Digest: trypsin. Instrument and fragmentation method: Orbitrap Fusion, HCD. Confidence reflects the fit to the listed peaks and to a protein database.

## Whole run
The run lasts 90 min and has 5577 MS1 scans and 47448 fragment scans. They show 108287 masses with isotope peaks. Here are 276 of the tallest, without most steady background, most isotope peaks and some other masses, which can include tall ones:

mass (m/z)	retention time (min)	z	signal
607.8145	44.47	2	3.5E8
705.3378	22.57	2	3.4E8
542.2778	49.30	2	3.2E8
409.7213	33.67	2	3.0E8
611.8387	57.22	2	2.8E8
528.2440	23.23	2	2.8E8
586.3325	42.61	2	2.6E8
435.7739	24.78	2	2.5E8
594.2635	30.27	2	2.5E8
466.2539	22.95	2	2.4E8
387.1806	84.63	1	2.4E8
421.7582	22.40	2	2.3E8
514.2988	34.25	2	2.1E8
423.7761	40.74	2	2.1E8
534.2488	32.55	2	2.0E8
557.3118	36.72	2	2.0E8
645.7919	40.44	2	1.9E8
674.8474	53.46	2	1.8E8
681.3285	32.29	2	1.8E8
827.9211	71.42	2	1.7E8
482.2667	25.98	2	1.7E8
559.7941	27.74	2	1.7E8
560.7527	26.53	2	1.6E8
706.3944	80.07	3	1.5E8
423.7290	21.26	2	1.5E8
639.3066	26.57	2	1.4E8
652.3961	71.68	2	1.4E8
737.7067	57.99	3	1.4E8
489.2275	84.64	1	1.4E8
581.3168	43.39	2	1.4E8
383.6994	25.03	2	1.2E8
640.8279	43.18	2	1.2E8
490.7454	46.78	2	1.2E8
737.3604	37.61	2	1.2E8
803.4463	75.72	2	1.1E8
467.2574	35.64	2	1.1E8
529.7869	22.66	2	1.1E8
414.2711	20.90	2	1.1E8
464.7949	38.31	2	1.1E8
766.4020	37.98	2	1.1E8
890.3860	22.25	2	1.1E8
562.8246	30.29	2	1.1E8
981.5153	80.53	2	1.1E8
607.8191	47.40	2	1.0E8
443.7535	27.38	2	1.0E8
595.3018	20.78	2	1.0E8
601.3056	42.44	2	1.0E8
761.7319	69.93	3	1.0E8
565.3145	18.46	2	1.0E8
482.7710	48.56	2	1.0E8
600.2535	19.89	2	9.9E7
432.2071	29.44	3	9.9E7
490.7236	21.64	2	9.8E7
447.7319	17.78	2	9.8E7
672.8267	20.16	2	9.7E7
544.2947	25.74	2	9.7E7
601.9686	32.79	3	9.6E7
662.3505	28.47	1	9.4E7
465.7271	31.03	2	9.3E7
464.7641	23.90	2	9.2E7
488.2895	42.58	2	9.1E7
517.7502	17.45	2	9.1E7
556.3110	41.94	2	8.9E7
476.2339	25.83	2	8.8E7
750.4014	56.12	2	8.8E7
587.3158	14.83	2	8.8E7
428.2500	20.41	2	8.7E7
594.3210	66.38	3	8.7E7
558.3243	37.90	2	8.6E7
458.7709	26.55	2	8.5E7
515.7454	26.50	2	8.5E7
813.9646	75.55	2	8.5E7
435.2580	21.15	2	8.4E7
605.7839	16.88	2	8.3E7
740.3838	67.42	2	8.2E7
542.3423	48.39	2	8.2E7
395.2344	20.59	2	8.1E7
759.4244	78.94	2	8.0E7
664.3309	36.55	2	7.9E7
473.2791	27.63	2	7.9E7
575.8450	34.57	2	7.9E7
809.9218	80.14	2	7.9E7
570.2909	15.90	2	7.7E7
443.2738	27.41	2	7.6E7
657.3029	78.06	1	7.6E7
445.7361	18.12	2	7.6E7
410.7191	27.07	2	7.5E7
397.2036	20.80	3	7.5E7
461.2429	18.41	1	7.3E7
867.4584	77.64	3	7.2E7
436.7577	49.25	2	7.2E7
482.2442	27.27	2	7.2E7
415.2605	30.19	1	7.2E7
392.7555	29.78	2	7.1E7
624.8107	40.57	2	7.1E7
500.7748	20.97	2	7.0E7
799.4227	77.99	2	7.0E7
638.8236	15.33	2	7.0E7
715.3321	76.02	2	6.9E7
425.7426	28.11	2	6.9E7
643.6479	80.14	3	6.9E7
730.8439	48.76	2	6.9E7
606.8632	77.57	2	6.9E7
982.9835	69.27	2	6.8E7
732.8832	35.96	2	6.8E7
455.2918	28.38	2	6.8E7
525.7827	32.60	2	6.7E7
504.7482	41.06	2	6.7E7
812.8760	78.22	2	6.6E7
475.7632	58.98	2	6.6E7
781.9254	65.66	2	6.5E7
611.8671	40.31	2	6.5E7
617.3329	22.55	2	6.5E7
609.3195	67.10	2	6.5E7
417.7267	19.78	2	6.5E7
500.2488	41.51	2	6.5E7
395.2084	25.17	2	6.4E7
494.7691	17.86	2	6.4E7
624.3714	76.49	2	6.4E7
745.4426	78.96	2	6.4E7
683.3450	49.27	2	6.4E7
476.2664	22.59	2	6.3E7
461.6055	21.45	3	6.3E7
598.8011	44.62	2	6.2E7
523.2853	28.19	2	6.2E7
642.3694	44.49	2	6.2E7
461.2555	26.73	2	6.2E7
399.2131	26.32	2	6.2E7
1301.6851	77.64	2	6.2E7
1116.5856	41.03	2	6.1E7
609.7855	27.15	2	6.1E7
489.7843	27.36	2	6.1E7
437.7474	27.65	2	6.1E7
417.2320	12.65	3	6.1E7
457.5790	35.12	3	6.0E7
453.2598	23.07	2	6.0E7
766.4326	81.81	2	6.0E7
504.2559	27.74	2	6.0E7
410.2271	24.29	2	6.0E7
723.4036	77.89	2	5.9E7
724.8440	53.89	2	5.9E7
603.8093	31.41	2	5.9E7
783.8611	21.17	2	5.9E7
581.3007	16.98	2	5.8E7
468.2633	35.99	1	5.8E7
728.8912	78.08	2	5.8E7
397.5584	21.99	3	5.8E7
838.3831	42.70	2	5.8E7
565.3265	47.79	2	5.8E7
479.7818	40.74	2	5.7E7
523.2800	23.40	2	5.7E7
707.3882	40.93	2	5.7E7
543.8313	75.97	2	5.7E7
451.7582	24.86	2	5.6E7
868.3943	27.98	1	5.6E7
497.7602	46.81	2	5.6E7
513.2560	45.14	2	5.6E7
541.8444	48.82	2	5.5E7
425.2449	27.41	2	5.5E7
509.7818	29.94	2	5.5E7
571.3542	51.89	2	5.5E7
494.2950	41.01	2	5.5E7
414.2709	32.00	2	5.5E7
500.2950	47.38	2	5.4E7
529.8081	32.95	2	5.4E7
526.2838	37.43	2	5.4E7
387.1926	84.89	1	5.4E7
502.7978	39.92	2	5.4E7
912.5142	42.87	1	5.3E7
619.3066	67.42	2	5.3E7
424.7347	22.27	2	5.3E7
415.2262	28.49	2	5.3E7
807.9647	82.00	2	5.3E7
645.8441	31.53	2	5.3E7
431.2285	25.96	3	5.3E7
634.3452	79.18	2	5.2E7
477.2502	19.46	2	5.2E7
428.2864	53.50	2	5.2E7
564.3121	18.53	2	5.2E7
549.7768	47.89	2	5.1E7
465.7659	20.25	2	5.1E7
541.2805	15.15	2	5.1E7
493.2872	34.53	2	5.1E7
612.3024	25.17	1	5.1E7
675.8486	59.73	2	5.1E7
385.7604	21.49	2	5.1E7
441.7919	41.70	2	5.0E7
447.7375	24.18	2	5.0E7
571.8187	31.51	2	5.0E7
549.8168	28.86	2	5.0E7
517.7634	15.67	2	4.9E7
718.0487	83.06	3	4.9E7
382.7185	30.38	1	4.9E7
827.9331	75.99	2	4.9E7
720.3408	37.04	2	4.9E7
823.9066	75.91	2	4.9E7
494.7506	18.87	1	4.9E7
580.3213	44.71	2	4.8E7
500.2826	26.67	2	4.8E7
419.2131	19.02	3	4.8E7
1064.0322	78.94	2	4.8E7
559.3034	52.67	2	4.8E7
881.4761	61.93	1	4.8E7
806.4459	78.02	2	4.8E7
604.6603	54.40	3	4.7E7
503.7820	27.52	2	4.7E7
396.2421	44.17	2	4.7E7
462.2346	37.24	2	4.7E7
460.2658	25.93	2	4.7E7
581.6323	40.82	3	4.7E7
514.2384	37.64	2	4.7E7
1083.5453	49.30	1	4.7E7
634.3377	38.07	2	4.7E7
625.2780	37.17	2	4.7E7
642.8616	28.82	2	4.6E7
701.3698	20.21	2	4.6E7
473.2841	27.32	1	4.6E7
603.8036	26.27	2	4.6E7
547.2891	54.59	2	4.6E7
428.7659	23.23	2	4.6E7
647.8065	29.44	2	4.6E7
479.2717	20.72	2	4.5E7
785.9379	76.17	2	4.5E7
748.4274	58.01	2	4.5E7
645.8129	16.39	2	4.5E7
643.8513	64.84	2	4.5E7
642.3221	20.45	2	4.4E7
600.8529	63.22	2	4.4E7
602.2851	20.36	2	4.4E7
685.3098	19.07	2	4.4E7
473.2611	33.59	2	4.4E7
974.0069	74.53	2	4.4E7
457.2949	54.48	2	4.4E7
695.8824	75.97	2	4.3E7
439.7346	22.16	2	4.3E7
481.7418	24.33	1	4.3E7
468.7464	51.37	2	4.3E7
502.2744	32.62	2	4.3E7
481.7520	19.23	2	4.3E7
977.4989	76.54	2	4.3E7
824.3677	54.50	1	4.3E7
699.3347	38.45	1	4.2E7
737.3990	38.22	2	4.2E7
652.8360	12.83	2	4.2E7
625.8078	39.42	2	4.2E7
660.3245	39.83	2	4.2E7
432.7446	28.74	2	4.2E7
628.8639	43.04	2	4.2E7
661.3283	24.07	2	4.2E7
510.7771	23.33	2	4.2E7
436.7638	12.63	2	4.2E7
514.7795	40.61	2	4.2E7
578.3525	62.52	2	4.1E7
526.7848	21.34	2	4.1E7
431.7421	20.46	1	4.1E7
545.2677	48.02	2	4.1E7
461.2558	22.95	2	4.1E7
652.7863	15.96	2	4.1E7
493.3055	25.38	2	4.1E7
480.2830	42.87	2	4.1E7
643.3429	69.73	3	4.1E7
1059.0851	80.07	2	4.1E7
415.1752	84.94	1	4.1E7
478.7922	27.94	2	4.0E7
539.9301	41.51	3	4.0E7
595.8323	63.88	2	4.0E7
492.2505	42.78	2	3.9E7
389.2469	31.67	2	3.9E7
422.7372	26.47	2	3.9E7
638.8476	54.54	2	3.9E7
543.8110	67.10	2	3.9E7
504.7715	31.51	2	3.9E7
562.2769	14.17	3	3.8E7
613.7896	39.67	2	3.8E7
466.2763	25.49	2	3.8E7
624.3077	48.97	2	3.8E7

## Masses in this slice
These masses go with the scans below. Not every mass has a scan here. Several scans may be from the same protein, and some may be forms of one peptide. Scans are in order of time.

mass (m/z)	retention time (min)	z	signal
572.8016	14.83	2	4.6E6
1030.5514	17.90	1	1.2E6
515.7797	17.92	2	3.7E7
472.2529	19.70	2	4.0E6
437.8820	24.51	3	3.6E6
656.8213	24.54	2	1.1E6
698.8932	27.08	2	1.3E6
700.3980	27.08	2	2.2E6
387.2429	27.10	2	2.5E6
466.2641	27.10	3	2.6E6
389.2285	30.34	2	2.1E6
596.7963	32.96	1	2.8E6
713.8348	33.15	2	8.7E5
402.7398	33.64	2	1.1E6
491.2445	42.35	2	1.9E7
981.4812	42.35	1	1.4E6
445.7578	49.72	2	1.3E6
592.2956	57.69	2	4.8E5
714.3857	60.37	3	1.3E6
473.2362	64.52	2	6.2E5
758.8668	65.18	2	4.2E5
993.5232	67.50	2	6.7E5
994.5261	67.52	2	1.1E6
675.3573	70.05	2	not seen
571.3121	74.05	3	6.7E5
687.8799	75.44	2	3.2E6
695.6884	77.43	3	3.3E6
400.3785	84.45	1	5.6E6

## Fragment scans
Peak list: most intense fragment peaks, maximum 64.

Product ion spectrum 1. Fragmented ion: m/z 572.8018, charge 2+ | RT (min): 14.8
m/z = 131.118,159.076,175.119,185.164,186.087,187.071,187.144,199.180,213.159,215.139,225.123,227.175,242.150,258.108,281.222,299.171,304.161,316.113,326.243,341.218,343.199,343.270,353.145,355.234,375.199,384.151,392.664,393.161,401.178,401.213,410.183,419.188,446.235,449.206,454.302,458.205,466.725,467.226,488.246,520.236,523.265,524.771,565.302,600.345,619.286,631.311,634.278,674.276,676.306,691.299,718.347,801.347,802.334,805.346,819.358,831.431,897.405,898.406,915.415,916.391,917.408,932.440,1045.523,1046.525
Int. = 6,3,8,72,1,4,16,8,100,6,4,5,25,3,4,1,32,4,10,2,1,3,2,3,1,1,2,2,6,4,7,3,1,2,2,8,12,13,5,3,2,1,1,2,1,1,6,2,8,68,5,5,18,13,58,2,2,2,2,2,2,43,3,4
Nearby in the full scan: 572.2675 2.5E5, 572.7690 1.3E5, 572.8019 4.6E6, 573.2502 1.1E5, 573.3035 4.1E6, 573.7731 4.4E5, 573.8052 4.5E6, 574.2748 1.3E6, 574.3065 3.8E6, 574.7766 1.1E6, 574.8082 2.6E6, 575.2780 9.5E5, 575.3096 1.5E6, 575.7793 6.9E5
Matched peaks:
| m/z | ion |
|---|---|
| 175.119 | y(1)+ |
| 304.161 | y(2)+ |
| 419.188 | y(3)+ |
| 520.236 | y(4)+ |
| 634.278 | y(5)+ |
| 691.299 | y(6)+ |
| 819.358 | y(7)+ |
| 410.183 | y(7)++ |
| 932.440 | y(8)+ |
| 466.725 | y(8)++ |
| 1045.523 | y(9)+ |
| 523.265 | y(9)++ |
| 213.159 | b(2)+ |
| 326.243 | b(3)+ |
| 454.302 | b(4)+ |
| 401.178 | y(3)-H2O+ |
| 674.276 | y(6)-NH3+ |
| 801.347 | y(7)-H2O+ |
| 802.334 | y(7)-NH3+ |
| 915.415 | y(8)-NH3+ |
| 185.164 | a(2)+ |
| 186.087 | int. QG |
| 199.180 | int. LI-CO |
| 227.175 | int. LI |
| 242.150 | int. IQ |
| 299.171 | int. IQG |
| 355.234 | int. LIQ |
| 467.226 | y(8)++ iso1 |
| 1046.525 | y(9)+ iso1 |
Top candidate: VLIQGNTDER (confidence 0.99)
Probably co-isolated: DAELSNAAAER/2 at m/z 573.77, with b(2)+ 187.071, b(3)+ 316.113, y(3)+ 375.199, y(4)+ 446.235, y(6)+ 631.311, y(7)+ 718.347, y(8)+ 831.431

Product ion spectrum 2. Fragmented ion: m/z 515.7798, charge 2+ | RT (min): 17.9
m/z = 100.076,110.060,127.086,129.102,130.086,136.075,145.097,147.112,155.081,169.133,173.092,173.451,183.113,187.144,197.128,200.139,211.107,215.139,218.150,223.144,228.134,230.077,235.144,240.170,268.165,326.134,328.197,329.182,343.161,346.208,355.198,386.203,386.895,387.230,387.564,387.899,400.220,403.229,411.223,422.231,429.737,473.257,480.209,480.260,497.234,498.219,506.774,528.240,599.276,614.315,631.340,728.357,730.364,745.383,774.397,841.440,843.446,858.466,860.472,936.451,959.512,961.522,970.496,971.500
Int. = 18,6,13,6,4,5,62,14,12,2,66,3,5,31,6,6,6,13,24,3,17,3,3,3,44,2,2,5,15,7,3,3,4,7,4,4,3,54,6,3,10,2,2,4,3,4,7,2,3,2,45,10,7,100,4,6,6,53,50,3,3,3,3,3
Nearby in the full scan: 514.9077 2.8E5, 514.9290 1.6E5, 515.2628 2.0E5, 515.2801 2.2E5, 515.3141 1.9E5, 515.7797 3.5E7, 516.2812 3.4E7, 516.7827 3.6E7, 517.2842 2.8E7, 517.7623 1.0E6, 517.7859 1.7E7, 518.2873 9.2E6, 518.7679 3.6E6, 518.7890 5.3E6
Matched peaks:
| m/z | ion |
|---|---|
| 147.112 | y(1)+ |
| 218.150 | y(2)+ |
| 346.208 | y(3)+ |
| 403.229 | y(4)+ |
| 631.340 | y(6)+ |
| 745.383 | y(7)+ |
| 858.466 | y(8)+ |
| 429.737 | y(8)++ |
| 959.512 | y(9)+ |
| 480.260 | y(9)++ |
| 173.092 | b(2)+ |
| 400.220 | b(4)+ |
| 129.102 | y(1)-H2O+ |
| 130.086 | y(1)-NH3+ |
| 200.139 | y(2)-H2O+ |
| 328.197 | y(3)-H2O+ |
| 329.182 | y(3)-NH3+ |
| 386.203 | y(4)-NH3+ |
| 614.315 | y(6)-NH3+ |
| 728.357 | y(7)-NH3+ |
| 841.440 | y(8)-NH3+ |
| 155.081 | b(2)-H2O+ |
| 268.165 | b(3)-H2O+ |
| 497.234 | b(5)-H2O+ |
| 498.219 | b(5)-NH3+ |
| 145.097 | a(2)+ |
| 506.774 | prec-H2O++ |
| 187.144 | int. TL-CO |
| 197.128 | int. TL-H2O |
| 215.139 | int. TL |
| 228.134 | int. LN |
| 230.077 | int. ND |
| 343.161 | int. LND |
Top candidate: ATLNDLGQAK (confidence 0.99)

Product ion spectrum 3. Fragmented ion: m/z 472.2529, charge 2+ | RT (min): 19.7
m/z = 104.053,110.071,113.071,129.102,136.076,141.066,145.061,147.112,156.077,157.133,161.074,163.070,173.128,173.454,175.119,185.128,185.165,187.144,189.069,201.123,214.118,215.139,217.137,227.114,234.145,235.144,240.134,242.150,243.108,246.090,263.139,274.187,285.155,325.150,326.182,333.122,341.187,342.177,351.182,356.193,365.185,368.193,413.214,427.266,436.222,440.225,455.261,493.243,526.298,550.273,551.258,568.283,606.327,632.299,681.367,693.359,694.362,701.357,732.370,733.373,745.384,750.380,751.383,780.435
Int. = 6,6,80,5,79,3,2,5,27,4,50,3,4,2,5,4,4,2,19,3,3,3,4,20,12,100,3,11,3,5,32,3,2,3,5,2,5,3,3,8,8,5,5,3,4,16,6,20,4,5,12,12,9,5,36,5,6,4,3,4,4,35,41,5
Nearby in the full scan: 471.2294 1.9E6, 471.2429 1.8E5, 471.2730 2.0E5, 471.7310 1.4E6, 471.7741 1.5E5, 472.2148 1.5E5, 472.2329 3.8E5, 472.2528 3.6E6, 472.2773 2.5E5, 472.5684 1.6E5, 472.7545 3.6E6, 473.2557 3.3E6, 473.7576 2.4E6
Matched peaks:
| m/z | ion |
|---|---|
| 156.077 | y(1)+ |
| 227.114 | y(2)+ |
| 326.182 | y(3)+ |
| 440.225 | y(4)+ |
| 568.283 | y(5)+ |
| 681.367 | y(6)+ |
| 341.187 | y(6)++ |
| 780.435 | y(7)+ |
| 263.139 | b(2)+ |
| 551.258 | y(5)-NH3+ |
| 235.144 | a(2)+ |
| 214.118 | int. NV |
| 242.150 | int. IQ |
| 243.108 | int. QN |
| 285.155 | int. NVA |
| 342.177 | int. QNV |
| 356.193 | int. IQN |
| 413.214 | int. QNVA |
| 455.261 | int. VIQN |
| 110.071 | immonium H |
| 136.076 | immonium Y |
Top candidate: YVIQNVAH (confidence 0.99)

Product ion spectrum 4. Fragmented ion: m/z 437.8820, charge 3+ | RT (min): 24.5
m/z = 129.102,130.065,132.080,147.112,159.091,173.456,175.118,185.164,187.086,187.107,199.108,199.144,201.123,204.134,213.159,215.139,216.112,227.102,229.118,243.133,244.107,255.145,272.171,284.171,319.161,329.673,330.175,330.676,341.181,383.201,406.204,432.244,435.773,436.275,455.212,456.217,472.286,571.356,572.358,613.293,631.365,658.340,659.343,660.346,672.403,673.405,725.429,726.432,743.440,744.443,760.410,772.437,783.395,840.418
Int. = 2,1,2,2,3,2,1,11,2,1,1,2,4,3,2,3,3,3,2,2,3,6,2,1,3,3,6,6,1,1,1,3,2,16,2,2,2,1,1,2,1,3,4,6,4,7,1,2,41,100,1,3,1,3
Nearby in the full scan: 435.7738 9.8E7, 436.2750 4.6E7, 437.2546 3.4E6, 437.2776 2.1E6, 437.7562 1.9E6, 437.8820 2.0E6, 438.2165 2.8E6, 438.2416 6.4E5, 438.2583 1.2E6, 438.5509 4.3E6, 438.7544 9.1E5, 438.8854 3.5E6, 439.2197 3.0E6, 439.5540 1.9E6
Matched peaks:
| m/z | ion |
|---|---|
| 147.112 | y(1)+ |
| 284.171 | y(2)+ |
| 613.293 | y(5)+ |
| 783.395 | y(7)+ |
| 840.418 | y(8)+ |
| 229.118 | b(2)+ |
| 129.102 | y(1)-H2O+ |
| 383.201 | y(7)-H2O++ |
| 201.123 | a(2)+ |
| 159.091 | immonium W |
Top candidate: VEGWGGIEEAHK (confidence 0.90)

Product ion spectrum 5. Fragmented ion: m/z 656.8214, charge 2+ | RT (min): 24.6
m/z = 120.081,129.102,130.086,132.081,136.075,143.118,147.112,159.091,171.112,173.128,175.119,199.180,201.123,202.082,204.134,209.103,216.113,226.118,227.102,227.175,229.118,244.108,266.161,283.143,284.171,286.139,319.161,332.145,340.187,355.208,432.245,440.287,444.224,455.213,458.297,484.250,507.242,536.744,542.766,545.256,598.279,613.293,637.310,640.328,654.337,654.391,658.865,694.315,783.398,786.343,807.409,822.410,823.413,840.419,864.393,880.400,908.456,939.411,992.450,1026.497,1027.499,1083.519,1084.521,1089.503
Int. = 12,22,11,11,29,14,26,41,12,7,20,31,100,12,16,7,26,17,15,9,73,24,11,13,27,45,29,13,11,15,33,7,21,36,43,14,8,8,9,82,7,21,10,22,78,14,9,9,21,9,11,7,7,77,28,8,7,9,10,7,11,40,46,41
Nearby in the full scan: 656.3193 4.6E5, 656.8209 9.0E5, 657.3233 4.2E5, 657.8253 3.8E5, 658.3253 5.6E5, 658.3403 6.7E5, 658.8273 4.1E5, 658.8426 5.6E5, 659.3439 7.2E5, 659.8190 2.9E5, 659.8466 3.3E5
Matched peaks:
| m/z | ion |
|---|---|
| 147.112 | y(1)+ |
| 284.171 | y(2)+ |
| 355.208 | y(3)+ |
| 484.250 | y(4)+ |
| 613.293 | y(5)+ |
| 783.398 | y(7)+ |
| 840.419 | y(8)+ |
| 1026.497 | y(9)+ |
| 1083.519 | y(10)+ |
| 229.118 | b(2)+ |
| 286.139 | b(3)+ |
| 129.102 | y(1)-H2O+ |
| 130.086 | y(1)-NH3+ |
| 266.161 | y(2)-H2O+ |
| 822.410 | y(8)-H2O+ |
| 939.411 | b(9)-H2O+ |
| 201.123 | a(2)+ |
| 159.091 | immonium W |
| 823.413 | y(8)-H2O+ iso1 |
| 1027.499 | y(9)+ iso1 |
| 1084.521 | y(10)+ iso1 |
Top candidate: VEGWGGIEEAHK at M+1 (confidence 0.99)

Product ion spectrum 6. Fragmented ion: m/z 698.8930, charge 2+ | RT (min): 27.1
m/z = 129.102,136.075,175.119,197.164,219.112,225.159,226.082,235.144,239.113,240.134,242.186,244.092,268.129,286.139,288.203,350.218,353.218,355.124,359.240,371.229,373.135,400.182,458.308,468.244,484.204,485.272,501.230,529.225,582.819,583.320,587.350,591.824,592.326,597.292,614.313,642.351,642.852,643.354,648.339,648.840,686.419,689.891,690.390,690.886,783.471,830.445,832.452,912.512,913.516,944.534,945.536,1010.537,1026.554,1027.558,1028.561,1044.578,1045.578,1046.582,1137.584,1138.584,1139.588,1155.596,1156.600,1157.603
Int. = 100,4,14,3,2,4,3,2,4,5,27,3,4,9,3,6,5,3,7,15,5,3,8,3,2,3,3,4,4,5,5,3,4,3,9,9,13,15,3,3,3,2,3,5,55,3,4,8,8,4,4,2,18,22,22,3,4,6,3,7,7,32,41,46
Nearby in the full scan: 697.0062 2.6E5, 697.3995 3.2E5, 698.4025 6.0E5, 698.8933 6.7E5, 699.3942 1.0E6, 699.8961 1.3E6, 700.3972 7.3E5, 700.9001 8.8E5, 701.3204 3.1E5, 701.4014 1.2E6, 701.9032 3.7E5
Matched peaks:
| m/z | ion |
|---|---|
| 175.119 | y(1)+ |
| 288.203 | y(2)+ |
| 359.240 | y(3)+ |
| 458.308 | y(4)+ |
| 587.350 | y(5)+ |
| 686.419 | y(6)+ |
| 783.471 | y(7)+ |
| 912.512 | y(8)+ |
| 1026.554 | y(9)+ |
| 1155.596 | y(10)+ |
| 642.351 | y(11)++ |
| 242.186 | b(2)+ |
| 371.229 | b(3)+ |
| 485.272 | b(4)+ |
| 614.313 | b(5)+ |
| 1137.584 | y(10)-H2O+ |
| 225.159 | b(2)-NH3+ |
| 353.218 | b(3)-H2O+ |
| 468.244 | b(4)-NH3+ |
| 597.292 | b(5)-NH3+ |
| 689.891 | prec-H2O++ |
| 355.124 | int. ENE-H2O |
| 373.135 | int. ENE |
| 501.230 | int. KENE |
| 642.852 | y(11)++ iso1 |
| 643.354 | y(11)++ iso2 |
| 690.390 | prec-H2O++ iso1 |
| 913.516 | y(8)+ iso1 |
| 1027.558 | y(9)+ iso1 |
| 1028.561 | y(9)+ iso2 |
| 1156.600 | y(10)+ iso1 |
| 1157.603 | y(10)+ iso2 |
Top candidate: LKENEPVEVALR (confidence 0.99)

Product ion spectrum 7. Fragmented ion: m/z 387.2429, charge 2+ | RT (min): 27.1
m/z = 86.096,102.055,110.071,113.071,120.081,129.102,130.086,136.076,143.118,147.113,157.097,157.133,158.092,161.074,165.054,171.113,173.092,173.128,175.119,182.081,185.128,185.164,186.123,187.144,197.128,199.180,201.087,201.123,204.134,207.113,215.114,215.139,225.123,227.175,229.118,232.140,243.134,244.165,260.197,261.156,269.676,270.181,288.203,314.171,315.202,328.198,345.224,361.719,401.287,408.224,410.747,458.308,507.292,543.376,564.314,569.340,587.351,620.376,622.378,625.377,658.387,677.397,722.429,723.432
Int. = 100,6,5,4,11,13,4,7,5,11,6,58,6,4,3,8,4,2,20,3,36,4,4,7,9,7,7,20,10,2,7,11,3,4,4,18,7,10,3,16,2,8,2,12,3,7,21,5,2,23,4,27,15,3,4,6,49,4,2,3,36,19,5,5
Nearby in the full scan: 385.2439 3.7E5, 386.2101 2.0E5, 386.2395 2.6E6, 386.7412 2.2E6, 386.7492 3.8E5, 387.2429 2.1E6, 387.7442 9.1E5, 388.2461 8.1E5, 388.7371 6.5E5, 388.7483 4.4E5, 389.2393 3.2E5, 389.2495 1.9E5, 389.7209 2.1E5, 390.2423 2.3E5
Matched peaks:
| m/z | ion |
|---|---|
| 175.119 | y(1)+ |
| 345.224 | y(3)+ |
| 458.308 | y(4)+ |
| 587.351 | y(5)+ |
| 658.387 | y(6)+ |
| 185.128 | b(2)+ |
| 314.171 | b(3)+ |
| 158.092 | y(1)-NH3+ |
| 328.198 | y(3)-NH3+ |
| 569.340 | y(5)-H2O+ |
| 157.133 | a(2)+ |
| 143.118 | int. VA-CO |
| 171.113 | int. VA |
| 173.092 | int. AE-CO |
| 201.087 | int. AE |
| 215.139 | int. EL-CO |
| 225.123 | int. EL-H2O |
| 243.134 | int. EL |
| 86.096 | immonium L/I |
| 102.055 | immonium E |
Top candidate: LAELVAR at M+2 (confidence 0.50); else IAEIVAR at M+2 (confidence 0.50)
I/L variants: identical fragment masses.

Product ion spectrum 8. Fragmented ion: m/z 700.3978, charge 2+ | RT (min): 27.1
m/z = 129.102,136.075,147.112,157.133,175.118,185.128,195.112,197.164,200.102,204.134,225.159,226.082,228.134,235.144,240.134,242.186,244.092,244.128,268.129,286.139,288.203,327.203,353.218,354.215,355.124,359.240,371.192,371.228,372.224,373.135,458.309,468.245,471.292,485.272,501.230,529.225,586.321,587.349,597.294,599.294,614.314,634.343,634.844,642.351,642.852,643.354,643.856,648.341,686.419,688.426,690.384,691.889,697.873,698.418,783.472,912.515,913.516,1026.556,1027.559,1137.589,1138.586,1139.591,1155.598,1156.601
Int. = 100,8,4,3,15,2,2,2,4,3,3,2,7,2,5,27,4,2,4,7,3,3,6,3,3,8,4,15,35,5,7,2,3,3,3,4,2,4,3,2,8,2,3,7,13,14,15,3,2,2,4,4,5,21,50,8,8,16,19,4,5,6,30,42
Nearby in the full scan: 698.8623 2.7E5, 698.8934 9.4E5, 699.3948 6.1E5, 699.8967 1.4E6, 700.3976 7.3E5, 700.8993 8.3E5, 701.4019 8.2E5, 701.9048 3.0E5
Matched peaks:
| m/z | ion |
|---|---|
| 175.118 | y(1)+ |
| 288.203 | y(2)+ |
| 359.240 | y(3)+ |
| 458.309 | y(4)+ |
| 587.349 | y(5)+ |
| 686.419 | y(6)+ |
| 783.472 | y(7)+ |
| 912.515 | y(8)+ |
| 1026.556 | y(9)+ |
| 1155.598 | y(10)+ |
| 642.351 | y(11)++ |
| 242.186 | b(2)+ |
| 371.228 | b(3)+ |
| 485.272 | b(4)+ |
| 614.314 | b(5)+ |
| 1137.589 | y(10)-H2O+ |
| 225.159 | b(2)-NH3+ |
| 353.218 | b(3)-H2O+ |
| 468.245 | b(4)-NH3+ |
| 586.321 | a(5)+ |
| 690.384 | prec-NH3++ |
| 355.124 | int. ENE-H2O |
| 373.135 | int. ENE |
| 501.230 | int. KENE |
| 642.852 | y(11)++ iso1 |
| 643.354 | y(11)++ iso2 |
| 643.856 | y(11)++ iso3 |
| 913.516 | y(8)+ iso1 |
| 1027.559 | y(9)+ iso1 |
| 1138.586 | y(10)-H2O+ iso1 |
| 1139.591 | y(10)-H2O+ iso2 |
| 1156.601 | y(10)+ iso1 |
Top candidate: LKENEPVEVALR at M+3 (confidence 0.99)

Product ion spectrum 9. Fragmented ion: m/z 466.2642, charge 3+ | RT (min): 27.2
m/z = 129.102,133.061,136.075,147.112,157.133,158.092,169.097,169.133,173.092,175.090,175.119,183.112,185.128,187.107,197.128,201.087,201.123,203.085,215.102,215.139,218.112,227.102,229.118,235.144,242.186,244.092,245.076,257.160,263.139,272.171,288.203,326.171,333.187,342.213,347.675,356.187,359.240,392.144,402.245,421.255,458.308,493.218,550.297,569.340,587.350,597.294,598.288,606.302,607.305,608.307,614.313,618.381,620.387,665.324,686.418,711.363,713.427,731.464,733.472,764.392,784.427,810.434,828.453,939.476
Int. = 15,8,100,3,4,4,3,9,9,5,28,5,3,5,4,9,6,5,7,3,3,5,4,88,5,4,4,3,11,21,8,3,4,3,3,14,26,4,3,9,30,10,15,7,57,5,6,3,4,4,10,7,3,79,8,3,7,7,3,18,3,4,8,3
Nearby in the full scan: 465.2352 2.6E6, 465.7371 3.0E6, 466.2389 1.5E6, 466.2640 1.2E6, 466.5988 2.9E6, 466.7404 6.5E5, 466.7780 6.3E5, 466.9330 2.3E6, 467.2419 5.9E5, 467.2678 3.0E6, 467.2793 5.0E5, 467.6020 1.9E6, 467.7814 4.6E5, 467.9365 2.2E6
Same neutral mass as scan 6, in a different charge state and at about the same time. Recurring here: scan 6's b(2)+, b(5)+, y(1)+, y(2)+, y(3)+, y(4)+, y(5)+ and y(6)+.
Matched peaks:
| m/z | ion |
|---|---|
| 175.119 | y(1)+ |
| 288.203 | y(2)+ |
| 359.240 | y(3)+ |
| 458.308 | y(4)+ |
| 587.350 | y(5)+ |
| 686.418 | y(6)+ |
| 242.186 | b(2)+ |
| 614.313 | b(5)+ |
| 711.363 | b(6)+ |
| 356.187 | b(6)++ |
| 810.434 | b(7)+ |
| 939.476 | b(8)+ |
| 158.092 | y(1)-NH3+ |
| 342.213 | y(3)-NH3+ |
| 569.340 | y(5)-H2O+ |
| 347.675 | b(6)-NH3++ |
| 326.171 | int. EPV |
Top candidate: LKENEPVEVALR (confidence 0.99)

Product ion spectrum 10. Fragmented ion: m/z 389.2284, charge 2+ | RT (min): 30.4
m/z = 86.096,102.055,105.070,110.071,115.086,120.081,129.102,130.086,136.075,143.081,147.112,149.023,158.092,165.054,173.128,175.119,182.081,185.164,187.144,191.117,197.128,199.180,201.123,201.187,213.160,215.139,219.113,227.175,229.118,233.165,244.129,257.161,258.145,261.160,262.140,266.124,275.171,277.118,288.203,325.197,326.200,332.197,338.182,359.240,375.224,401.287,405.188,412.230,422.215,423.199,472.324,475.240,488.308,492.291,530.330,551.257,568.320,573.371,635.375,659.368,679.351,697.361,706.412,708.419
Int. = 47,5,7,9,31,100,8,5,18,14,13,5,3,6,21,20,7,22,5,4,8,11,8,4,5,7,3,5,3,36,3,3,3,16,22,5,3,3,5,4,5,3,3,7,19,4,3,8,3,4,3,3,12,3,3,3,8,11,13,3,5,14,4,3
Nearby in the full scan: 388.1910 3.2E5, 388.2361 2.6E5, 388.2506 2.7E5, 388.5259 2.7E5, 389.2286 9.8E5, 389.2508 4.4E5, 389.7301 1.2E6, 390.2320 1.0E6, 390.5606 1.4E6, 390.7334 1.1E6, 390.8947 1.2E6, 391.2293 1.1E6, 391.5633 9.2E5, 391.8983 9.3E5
Matched peaks:
| m/z | ion |
|---|---|
| 147.112 | y(1)+ |
| 262.140 | y(2)+ |
| 375.224 | y(3)+ |
| 488.308 | y(4)+ |
| 635.375 | y(5)+ |
| 706.412 | y(6)+ |
| 143.081 | b(2)+ |
| 129.102 | y(1)-H2O+ |
| 130.086 | y(1)-NH3+ |
| 244.129 | y(2)-H2O+ |
| 115.086 | a(2)+ |
| 191.117 | int. AF-CO |
| 199.180 | int. LL-CO |
| 201.123 | int. LD-CO |
| 219.113 | int. AF |
| 227.175 | int. LL |
| 229.118 | int. LD |
| 233.165 | int. FL-CO |
| 261.160 | int. FL |
| 332.197 | int. AFL |
| 86.096 | immonium L/I |
| 120.081 | immonium F |
Top candidate: AAFLLDK (confidence 0.99)

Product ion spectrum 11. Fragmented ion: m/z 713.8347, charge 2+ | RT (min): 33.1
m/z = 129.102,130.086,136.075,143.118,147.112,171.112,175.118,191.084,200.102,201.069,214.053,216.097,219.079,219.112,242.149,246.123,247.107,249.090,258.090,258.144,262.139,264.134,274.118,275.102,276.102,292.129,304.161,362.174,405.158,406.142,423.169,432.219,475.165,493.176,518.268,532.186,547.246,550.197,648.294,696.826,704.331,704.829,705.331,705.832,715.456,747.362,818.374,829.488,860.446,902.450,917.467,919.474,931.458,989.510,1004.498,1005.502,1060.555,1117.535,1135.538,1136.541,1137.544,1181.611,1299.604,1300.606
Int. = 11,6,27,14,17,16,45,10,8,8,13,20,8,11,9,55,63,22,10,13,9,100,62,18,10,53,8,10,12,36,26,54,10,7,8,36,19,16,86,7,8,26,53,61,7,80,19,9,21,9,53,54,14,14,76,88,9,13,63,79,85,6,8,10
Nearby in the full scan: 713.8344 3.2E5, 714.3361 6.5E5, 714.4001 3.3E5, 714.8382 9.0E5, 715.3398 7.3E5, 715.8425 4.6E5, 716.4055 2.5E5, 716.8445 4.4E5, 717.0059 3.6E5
Matched peaks:
| m/z | ion |
|---|---|
| 175.118 | y(1)+ |
| 304.161 | y(2)+ |
| 432.219 | y(3)+ |
| 547.246 | y(4)+ |
| 648.294 | y(5)+ |
| 747.362 | y(6)+ |
| 860.446 | y(7)+ |
| 917.467 | y(8)+ |
| 1004.498 | y(9)+ |
| 1135.538 | y(10)+ |
| 292.129 | b(2)+ |
| 423.169 | b(3)+ |
| 1117.535 | y(10)-H2O+ |
| 274.118 | b(2)-H2O+ |
| 275.102 | b(2)-NH3+ |
| 405.158 | b(3)-H2O+ |
| 406.142 | b(3)-NH3+ |
| 493.176 | b(4)-NH3+ |
| 550.197 | b(5)-NH3+ |
| 264.134 | a(2)+ |
| 704.829 | prec-H2O++ |
| 143.118 | int. GL-CO |
| 171.112 | int. GL |
| 191.084 | int. MS-CO |
| 201.069 | int. MS-H2O |
| 219.079 | int. MS |
| 258.090 | int. MSG-H2O |
| 258.144 | int. SGL |
| 276.102 | int. MSG |
| 136.075 | immonium Y |
| 1005.502 | y(9)+ iso1 |
| 1136.541 | y(10)+ iso1 |
| 1137.544 | y(10)+ iso2 |
Top candidate: QYMSGLVTDQER (confidence 0.99)

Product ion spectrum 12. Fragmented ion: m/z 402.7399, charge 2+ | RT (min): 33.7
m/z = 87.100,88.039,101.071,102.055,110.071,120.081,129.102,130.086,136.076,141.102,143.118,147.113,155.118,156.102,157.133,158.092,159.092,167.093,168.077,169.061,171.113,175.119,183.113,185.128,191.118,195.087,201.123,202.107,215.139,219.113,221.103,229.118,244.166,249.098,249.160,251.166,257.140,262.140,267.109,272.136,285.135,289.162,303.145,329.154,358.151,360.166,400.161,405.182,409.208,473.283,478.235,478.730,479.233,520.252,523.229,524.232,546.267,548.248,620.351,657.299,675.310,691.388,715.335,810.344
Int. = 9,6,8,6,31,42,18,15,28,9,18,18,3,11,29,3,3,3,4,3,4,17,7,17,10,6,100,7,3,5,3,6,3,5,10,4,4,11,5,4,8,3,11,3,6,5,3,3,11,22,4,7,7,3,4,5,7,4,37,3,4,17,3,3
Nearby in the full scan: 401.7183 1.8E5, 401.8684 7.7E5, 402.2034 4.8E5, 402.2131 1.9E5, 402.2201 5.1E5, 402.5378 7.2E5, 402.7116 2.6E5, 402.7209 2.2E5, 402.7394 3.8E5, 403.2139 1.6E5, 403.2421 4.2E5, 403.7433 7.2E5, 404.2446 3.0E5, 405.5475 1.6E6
Matched peaks:
| m/z | ion |
|---|---|
| 175.119 | y(1)+ |
| 289.162 | y(2)+ |
| 473.283 | y(4)+ |
| 620.351 | y(5)+ |
| 691.388 | y(6)+ |
| 185.128 | b(2)+ |
| 158.092 | y(1)-NH3+ |
| 272.136 | y(2)-NH3+ |
| 157.133 | a(2)+ |
| 120.081 | immonium F |
Top candidate: LAFALNR (confidence 0.99)

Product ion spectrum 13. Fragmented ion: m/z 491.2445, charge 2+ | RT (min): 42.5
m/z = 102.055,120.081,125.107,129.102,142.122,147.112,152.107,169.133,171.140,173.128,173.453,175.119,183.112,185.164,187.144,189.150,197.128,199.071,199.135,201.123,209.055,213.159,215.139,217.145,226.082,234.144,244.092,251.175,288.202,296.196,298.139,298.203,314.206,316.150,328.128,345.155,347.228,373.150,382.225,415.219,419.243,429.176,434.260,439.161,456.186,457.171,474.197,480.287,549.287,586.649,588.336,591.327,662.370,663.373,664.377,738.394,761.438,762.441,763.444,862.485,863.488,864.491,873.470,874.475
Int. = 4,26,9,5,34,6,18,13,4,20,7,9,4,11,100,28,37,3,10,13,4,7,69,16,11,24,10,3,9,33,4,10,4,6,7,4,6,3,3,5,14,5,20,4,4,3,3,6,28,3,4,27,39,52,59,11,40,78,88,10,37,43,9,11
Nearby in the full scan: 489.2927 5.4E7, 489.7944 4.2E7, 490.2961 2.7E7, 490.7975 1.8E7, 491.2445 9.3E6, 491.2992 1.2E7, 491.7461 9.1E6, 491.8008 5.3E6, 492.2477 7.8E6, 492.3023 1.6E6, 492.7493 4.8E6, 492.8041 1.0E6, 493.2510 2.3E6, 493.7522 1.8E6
Matched peaks:
| m/z | ion |
|---|---|
| 175.119 | y(1)+ |
| 288.202 | y(2)+ |
| 419.243 | y(3)+ |
| 591.327 | y(5)+ |
| 738.394 | y(6)+ |
| 244.092 | b(2)+ |
| 226.082 | b(2)-H2O+ |
| 373.150 | b(3)-H2O+ |
| 474.197 | b(4)-H2O+ |
| 102.055 | a(1)+ |
| 120.081 | immonium F |
Top candidate: ENFTAMLR (confidence 0.90)

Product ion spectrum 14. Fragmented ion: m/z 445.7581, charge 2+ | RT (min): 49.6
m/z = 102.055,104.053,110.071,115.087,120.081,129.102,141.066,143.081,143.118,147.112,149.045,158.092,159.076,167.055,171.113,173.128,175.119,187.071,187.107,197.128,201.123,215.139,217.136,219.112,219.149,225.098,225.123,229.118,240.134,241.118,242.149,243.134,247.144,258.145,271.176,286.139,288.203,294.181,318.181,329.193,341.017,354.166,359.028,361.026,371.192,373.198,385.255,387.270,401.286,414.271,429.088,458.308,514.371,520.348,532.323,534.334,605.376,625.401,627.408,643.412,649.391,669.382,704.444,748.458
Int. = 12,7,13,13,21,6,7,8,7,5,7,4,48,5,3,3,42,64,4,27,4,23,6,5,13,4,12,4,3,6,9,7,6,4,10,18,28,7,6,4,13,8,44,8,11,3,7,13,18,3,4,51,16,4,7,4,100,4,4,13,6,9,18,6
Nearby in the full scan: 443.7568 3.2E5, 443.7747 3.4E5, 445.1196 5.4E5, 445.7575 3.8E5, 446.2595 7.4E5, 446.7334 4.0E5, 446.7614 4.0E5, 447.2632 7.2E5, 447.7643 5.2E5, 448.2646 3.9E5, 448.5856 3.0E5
Matched peaks:
| m/z | ion |
|---|---|
| 175.119 | y(1)+ |
| 288.203 | y(2)+ |
| 387.270 | y(3)+ |
| 458.308 | y(4)+ |
| 605.376 | y(5)+ |
| 704.444 | y(6)+ |
| 187.071 | b(2)+ |
| 286.139 | b(3)+ |
| 158.092 | y(1)-NH3+ |
| 271.176 | y(2)-NH3+ |
| 159.076 | a(2)+ |
| 258.145 | a(3)+ |
| 143.118 | int. AV-CO |
| 171.113 | int. AV |
| 219.112 | int. FA |
| 219.149 | int. VF-CO |
| 247.144 | int. VF |
| 318.181 | int. AVF |
| 120.081 | immonium F |
Top candidate: DAVFAVLR (confidence 0.99)
Probably co-isolated: AAVELLFK/2 at m/z 445.77, with b(2)+ 143.081, y(1)+ 147.112, b(3)+ 242.149, y(2)+ 294.181, b(4)+ 371.192, y(4)+ 520.348, y(5)+ 649.391, y(6)+ 748.458

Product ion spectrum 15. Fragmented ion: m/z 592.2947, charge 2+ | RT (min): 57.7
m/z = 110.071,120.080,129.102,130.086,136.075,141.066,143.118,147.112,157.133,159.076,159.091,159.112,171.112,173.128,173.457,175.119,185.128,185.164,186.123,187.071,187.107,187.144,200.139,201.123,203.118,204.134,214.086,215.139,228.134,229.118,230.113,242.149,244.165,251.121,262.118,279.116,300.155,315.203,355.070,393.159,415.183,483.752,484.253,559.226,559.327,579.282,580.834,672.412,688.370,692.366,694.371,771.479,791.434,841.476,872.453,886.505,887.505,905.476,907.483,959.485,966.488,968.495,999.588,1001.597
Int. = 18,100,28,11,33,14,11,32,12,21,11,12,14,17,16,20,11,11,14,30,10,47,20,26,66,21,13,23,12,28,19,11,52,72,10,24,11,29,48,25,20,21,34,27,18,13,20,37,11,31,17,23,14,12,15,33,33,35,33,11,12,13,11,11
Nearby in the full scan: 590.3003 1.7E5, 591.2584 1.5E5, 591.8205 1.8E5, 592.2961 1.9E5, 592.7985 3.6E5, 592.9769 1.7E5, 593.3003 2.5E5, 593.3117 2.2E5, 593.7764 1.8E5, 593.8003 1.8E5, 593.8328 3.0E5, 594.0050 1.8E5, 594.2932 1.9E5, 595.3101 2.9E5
Matched peaks:
| m/z | ion |
|---|---|
| 147.112 | y(1)+ |
| 204.134 | y(2)+ |
| 579.282 | y(5)+ |
| 692.366 | y(6)+ |
| 791.434 | y(7)+ |
| 905.476 | y(8)+ |
| 279.116 | b(2)+ |
| 393.159 | b(3)+ |
| 129.102 | y(1)-H2O+ |
| 130.086 | y(1)-NH3+ |
| 186.123 | y(2)-H2O+ |
| 187.107 | y(2)-NH3+ |
| 841.476 | y(8)-CH4SO+ |
| 251.121 | a(2)+ |
| 120.080 | immonium F |
Top candidate: FMNVLM[+15.9949]LDGK (confidence 0.99)

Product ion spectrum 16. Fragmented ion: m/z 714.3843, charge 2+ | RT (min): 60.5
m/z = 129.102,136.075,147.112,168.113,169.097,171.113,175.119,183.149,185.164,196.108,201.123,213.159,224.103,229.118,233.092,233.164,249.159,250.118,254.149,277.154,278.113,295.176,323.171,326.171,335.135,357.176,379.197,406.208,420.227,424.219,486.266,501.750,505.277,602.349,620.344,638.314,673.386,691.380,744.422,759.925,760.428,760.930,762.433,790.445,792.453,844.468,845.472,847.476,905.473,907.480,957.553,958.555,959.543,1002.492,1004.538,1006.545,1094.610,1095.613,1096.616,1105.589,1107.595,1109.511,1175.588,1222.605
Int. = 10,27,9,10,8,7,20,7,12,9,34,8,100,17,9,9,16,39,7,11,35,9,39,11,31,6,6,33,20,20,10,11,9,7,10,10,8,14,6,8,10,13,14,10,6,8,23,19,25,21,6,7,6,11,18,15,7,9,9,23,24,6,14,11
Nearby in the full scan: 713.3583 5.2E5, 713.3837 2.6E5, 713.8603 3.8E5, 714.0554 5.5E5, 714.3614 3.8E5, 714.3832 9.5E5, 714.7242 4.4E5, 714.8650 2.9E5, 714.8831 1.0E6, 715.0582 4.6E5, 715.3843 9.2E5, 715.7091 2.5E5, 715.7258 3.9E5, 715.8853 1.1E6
Matched peaks:
| m/z | ion |
|---|---|
| 147.112 | y(1)+ |
| 486.266 | y(6)+ |
| 1006.545 | y(11)+ |
| 1105.589 | y(12)+ |
| 129.102 | y(1)-H2O+ |
Top candidate: ATFVSSAFKPGAGGK at M+3 (confidence 0.55); else YLVRLDYSAATR (confidence 0.05)
Another sequence also explains some of the peaks.

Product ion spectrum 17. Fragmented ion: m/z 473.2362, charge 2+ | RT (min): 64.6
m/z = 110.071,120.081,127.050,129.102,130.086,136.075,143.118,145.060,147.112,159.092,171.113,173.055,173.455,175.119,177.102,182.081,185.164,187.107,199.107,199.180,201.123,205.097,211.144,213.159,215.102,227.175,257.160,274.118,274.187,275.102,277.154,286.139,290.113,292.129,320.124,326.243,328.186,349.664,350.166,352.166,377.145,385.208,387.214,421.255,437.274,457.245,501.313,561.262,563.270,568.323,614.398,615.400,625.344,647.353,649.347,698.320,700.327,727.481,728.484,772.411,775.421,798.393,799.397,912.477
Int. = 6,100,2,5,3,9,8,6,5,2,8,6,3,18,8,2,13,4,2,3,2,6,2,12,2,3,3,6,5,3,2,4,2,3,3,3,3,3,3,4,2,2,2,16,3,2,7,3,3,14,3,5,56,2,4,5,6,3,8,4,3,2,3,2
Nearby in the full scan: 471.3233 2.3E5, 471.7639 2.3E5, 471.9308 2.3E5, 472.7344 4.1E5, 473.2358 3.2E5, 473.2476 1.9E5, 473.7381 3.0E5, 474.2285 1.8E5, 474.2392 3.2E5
Matched peaks: none made
Top candidate: unassigned

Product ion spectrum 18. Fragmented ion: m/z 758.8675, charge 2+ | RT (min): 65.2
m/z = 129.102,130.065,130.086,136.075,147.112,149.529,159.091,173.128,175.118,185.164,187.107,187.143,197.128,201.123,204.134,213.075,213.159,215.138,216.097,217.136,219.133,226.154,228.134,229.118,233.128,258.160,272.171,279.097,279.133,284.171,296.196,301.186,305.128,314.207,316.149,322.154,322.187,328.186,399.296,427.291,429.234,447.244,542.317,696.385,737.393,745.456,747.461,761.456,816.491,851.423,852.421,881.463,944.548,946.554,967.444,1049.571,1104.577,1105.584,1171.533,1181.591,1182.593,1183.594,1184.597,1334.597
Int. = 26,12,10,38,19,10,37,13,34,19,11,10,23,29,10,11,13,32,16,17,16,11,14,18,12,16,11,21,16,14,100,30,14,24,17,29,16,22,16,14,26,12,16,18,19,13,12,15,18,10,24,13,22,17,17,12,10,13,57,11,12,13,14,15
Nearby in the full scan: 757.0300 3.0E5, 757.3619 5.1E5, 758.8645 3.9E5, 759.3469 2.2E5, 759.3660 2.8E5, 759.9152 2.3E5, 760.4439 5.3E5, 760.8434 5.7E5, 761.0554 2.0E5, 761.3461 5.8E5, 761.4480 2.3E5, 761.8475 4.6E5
Matched peaks:
| m/z | ion |
|---|---|
| 175.118 | y(1)+ |
| 745.456 | y(7)+ |
| 816.491 | y(8)+ |
| 944.548 | y(10)+ |
| 1104.577 | y(11)+ |
| 1105.584 | y(11)+ iso1 |
Top candidate: FDM[+15.9949]C[+57.0215]GAASVLGTLR at M+3 (confidence 0.75)

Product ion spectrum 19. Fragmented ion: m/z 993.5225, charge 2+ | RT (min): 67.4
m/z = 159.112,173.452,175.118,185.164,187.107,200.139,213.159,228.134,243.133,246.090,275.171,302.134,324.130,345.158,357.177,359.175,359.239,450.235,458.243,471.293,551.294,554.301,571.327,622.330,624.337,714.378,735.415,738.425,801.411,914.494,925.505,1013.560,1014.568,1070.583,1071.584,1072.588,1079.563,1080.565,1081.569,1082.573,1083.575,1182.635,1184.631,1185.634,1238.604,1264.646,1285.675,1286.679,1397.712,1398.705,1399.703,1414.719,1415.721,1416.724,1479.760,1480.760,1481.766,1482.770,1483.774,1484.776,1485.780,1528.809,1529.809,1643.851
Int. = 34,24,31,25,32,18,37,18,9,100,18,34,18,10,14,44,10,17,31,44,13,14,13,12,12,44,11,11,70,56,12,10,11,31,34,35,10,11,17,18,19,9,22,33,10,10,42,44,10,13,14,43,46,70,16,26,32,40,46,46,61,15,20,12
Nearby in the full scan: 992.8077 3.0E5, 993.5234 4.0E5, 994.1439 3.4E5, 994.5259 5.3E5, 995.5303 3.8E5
Matched peaks:
| m/z | ion |
|---|---|
| 175.118 | y(1)+ |
| 359.239 | y(3)+ |
| 714.378 | y(6)+ |
| 914.494 | y(8)+ |
| 1013.560 | y(9)+ |
| 1070.583 | y(10)+ |
| 1285.675 | y(12)+ |
| 1414.719 | y(13)+ |
| 213.159 | b(2)+ |
| 458.243 | b(4)+ |
| 571.327 | b(5)+ |
| 801.411 | b(7)+ |
| 1184.631 | b(11)+ |
| 554.301 | b(5)-NH3+ |
| 1479.760 | b(14)-H2O+ |
| 185.164 | a(2)+ |
| 345.158 | int. VMN |
| 357.177 | int. NIE |
| 359.175 | int. MNI |
| 1014.568 | y(9)+ iso1 |
| 1071.584 | y(10)+ iso1 |
| 1072.588 | y(10)+ iso2 |
| 1185.634 | b(11)+ iso1 |
| 1286.679 | y(12)+ iso1 |
| 1415.721 | y(13)+ iso1 |
| 1416.724 | y(13)+ iso2 |
| 1480.760 | b(14)-H2O+ iso1 |
| 1481.766 | b(14)-H2O+ iso2 |
| 1482.770 | b(14)-H2O+ iso3 |
Top candidate: LVMNIETNGVISPEEAIR at M+1 (confidence 0.99)

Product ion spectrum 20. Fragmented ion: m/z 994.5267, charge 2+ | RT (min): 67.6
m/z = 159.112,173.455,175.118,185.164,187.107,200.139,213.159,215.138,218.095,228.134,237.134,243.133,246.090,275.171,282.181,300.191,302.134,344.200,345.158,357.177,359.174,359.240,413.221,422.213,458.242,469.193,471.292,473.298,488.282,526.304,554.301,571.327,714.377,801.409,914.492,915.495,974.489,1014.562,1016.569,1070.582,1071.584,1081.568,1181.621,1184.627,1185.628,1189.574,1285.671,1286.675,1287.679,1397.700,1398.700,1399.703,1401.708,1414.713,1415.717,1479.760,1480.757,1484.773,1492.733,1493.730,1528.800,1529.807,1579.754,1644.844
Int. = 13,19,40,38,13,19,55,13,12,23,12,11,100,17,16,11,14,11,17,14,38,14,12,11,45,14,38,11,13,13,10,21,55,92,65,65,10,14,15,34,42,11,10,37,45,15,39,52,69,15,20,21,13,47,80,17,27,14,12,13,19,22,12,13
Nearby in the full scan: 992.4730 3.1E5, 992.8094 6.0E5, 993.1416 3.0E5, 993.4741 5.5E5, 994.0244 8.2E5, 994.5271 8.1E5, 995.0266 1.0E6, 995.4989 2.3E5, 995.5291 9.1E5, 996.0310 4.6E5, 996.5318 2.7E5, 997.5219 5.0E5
Matched peaks:
| m/z | ion |
|---|---|
| 175.118 | y(1)+ |
| 359.240 | y(3)+ |
| 488.282 | y(4)+ |
| 714.377 | y(6)+ |
| 914.492 | y(8)+ |
| 1070.582 | y(10)+ |
| 1285.671 | y(12)+ |
| 1414.713 | y(13)+ |
| 213.159 | b(2)+ |
| 344.200 | b(3)+ |
| 458.242 | b(4)+ |
| 571.327 | b(5)+ |
| 801.409 | b(7)+ |
| 1184.627 | b(11)+ |
| 1397.700 | y(13)-NH3+ |
| 554.301 | b(5)-NH3+ |
| 1479.760 | b(14)-H2O+ |
| 185.164 | a(2)+ |
| 282.181 | int. VIS-H2O |
| 300.191 | int. VIS |
| 345.158 | int. VMN |
| 357.177 | int. NIE |
| 359.174 | int. MNI |
| 915.495 | y(8)+ iso1 |
| 1071.584 | y(10)+ iso1 |
| 1185.628 | b(11)+ iso1 |
| 1286.675 | y(12)+ iso1 |
| 1287.679 | y(12)+ iso2 |
| 1398.700 | y(13)-NH3+ iso1 |
| 1399.703 | y(13)-NH3+ iso2 |
| 1415.717 | y(13)+ iso1 |
| 1480.757 | b(14)-H2O+ iso1 |
Top candidate: LVMNIETNGVISPEEAIR at M+3 (confidence 0.99)

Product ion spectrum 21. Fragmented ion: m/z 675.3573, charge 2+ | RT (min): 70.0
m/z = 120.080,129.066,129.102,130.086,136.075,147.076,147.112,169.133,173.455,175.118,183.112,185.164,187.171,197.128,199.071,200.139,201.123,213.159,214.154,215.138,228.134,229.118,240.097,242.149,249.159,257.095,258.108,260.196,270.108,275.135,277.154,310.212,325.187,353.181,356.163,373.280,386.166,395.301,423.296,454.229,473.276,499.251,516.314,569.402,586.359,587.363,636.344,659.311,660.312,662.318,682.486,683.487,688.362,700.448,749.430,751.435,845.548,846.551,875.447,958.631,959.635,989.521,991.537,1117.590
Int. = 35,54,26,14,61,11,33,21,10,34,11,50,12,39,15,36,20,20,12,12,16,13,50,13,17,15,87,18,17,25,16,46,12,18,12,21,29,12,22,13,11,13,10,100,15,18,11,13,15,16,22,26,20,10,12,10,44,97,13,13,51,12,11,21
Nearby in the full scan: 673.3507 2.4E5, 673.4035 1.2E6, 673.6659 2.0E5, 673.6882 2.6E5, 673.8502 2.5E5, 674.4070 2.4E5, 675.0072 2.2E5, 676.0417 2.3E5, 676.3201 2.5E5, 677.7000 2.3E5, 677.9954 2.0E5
Matched peaks:
| m/z | ion |
|---|---|
| 175.118 | y(1)+ |
| 636.344 | y(5)+ |
| 749.430 | y(6)+ |
| 991.537 | y(8)+ |
| 199.071 | b(2)-H2O+ |
| 270.108 | b(3)-H2O+ |
| 136.075 | immonium Y |
Top candidate: DTAAELLNLYAR (confidence 0.90)

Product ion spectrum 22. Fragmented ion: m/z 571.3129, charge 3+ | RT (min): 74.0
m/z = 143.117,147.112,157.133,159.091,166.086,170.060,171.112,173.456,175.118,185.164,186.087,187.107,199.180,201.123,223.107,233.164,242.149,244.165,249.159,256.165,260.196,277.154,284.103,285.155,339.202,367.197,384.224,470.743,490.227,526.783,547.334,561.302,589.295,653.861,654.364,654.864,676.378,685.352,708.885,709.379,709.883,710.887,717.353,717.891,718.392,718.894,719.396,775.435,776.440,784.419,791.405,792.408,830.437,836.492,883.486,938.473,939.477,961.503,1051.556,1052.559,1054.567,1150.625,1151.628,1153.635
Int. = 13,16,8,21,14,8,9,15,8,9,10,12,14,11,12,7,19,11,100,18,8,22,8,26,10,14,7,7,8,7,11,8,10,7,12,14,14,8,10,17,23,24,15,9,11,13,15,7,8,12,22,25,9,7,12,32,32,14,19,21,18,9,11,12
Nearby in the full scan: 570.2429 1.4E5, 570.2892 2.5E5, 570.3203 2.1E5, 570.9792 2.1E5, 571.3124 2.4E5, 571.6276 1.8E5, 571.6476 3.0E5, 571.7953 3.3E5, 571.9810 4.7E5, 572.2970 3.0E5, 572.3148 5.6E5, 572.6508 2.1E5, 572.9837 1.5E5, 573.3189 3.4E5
Matched peaks:
| m/z | ion |
|---|---|
| 147.112 | y(1)+ |
| 244.165 | y(2)+ |
| 547.334 | y(4)+ |
| 676.378 | y(5)+ |
| 791.405 | y(6)+ |
| 938.473 | y(7)+ |
| 1051.556 | y(8)+ |
| 1150.625 | y(9)+ |
| 653.861 | y(11)++ |
| 717.891 | y(12)++ |
| 277.154 | b(2)+ |
| 561.302 | b(5)+ |
| 708.885 | y(12)-H2O++ |
| 709.379 | y(12)-NH3++ |
| 249.159 | a(2)+ |
| 256.165 | int. GVV |
| 285.155 | int. QGV |
| 384.224 | int. QGVV |
| 654.364 | y(11)++ iso1 |
| 654.864 | y(11)++ iso2 |
| 709.883 | y(12)-NH3++ iso1 |
| 718.392 | y(12)++ iso1 |
| 718.894 | y(12)++ iso2 |
| 719.396 | y(12)++ iso3 |
| 792.408 | y(6)+ iso1 |
| 939.477 | y(7)+ iso1 |
| 1052.559 | y(8)+ iso1 |
| 1151.628 | y(9)+ iso1 |
Top candidate: YLQGVVLFDEFRPK at M+1 (confidence 0.99)

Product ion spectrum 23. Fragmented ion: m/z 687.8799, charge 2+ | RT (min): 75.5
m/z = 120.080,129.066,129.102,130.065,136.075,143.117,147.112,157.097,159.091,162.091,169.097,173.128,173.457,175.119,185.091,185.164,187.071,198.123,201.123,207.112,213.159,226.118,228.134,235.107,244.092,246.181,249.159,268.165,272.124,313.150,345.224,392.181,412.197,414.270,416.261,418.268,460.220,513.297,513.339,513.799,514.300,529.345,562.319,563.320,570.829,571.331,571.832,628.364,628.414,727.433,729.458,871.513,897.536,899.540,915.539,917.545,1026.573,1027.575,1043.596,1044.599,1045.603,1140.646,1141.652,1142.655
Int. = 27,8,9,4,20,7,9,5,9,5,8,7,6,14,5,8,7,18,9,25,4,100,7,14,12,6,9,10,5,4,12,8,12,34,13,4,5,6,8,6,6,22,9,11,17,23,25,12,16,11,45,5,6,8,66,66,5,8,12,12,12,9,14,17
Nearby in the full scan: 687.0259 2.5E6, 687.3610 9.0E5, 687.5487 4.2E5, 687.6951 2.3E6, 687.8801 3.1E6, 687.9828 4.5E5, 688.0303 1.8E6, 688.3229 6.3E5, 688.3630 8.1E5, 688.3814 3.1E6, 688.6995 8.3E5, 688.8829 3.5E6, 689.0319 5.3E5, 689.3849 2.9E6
Matched peaks:
| m/z | ion |
|---|---|
| 175.119 | y(1)+ |
| 345.224 | y(3)+ |
| 416.261 | y(4)+ |
| 529.345 | y(5)+ |
| 628.414 | y(6)+ |
| 729.458 | y(7)+ |
| 915.539 | y(8)+ |
| 1043.596 | y(9)+ |
| 1140.646 | y(10)+ |
| 570.829 | y(10)++ |
| 235.107 | b(2)+ |
| 460.220 | b(4)+ |
| 897.536 | y(8)-H2O+ |
| 1026.573 | y(9)-NH3+ |
| 513.297 | y(9)-H2O++ |
| 562.319 | y(10)-NH3++ |
| 207.112 | a(2)+ |
| 313.150 | int. SPQ |
| 412.197 | int. PQW |
| 120.080 | immonium F |
| 159.091 | immonium W |
| 513.799 | y(9)-H2O++ iso1 |
| 514.300 | y(9)-H2O++ iso2 |
| 571.331 | y(10)++ iso1 |
| 571.832 | y(10)++ iso2 |
| 1044.599 | y(9)+ iso1 |
| 1045.603 | y(9)+ iso2 |
Top candidate: FSPQWTVLAGLR (confidence 0.99)

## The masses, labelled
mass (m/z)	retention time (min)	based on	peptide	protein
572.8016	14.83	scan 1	VLIQGNTDER	-
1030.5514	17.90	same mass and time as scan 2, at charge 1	ATLNDLGQAK	-
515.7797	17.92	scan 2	ATLNDLGQAK	-
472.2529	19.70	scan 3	YVIQNVAH	-
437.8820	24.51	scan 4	VEGWGGIEEAHK	-
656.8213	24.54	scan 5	VEGWGGIEEAHK at M+1	-
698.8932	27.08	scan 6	LKENEPVEVALR	-
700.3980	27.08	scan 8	LKENEPVEVALR at M+3	-
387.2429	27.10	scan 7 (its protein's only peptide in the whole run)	LAELVAR at M+2 (I or L uncertain)	ygcU (rests on one peptide)
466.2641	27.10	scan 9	LKENEPVEVALR	-
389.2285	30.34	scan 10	AAFLLDK	-
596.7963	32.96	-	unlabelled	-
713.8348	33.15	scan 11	QYMSGLVTDQER	-
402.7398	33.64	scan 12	LAFALNR	-
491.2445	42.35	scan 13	ENFTAMLR	-
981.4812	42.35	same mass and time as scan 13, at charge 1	ENFTAMLR	-
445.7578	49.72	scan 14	DAVFAVLR	-
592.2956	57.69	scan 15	FMNVLM[+15.9949]LDGK	-
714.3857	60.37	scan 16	ATFVSSAFKPGAGGK at M+3 (uncertain)	-
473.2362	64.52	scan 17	unlabelled	-
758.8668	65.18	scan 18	FDM[+15.9949]C[+57.0215]GAASVLGTLR at M+3 (uncertain)	-
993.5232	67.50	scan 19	LVMNIETNGVISPEEAIR at M+1	-
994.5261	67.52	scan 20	LVMNIETNGVISPEEAIR at M+3	-
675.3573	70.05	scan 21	DTAAELLNLYAR	-
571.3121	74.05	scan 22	YLQGVVLFDEFRPK at M+1	-
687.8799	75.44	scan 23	FSPQWTVLAGLR	-
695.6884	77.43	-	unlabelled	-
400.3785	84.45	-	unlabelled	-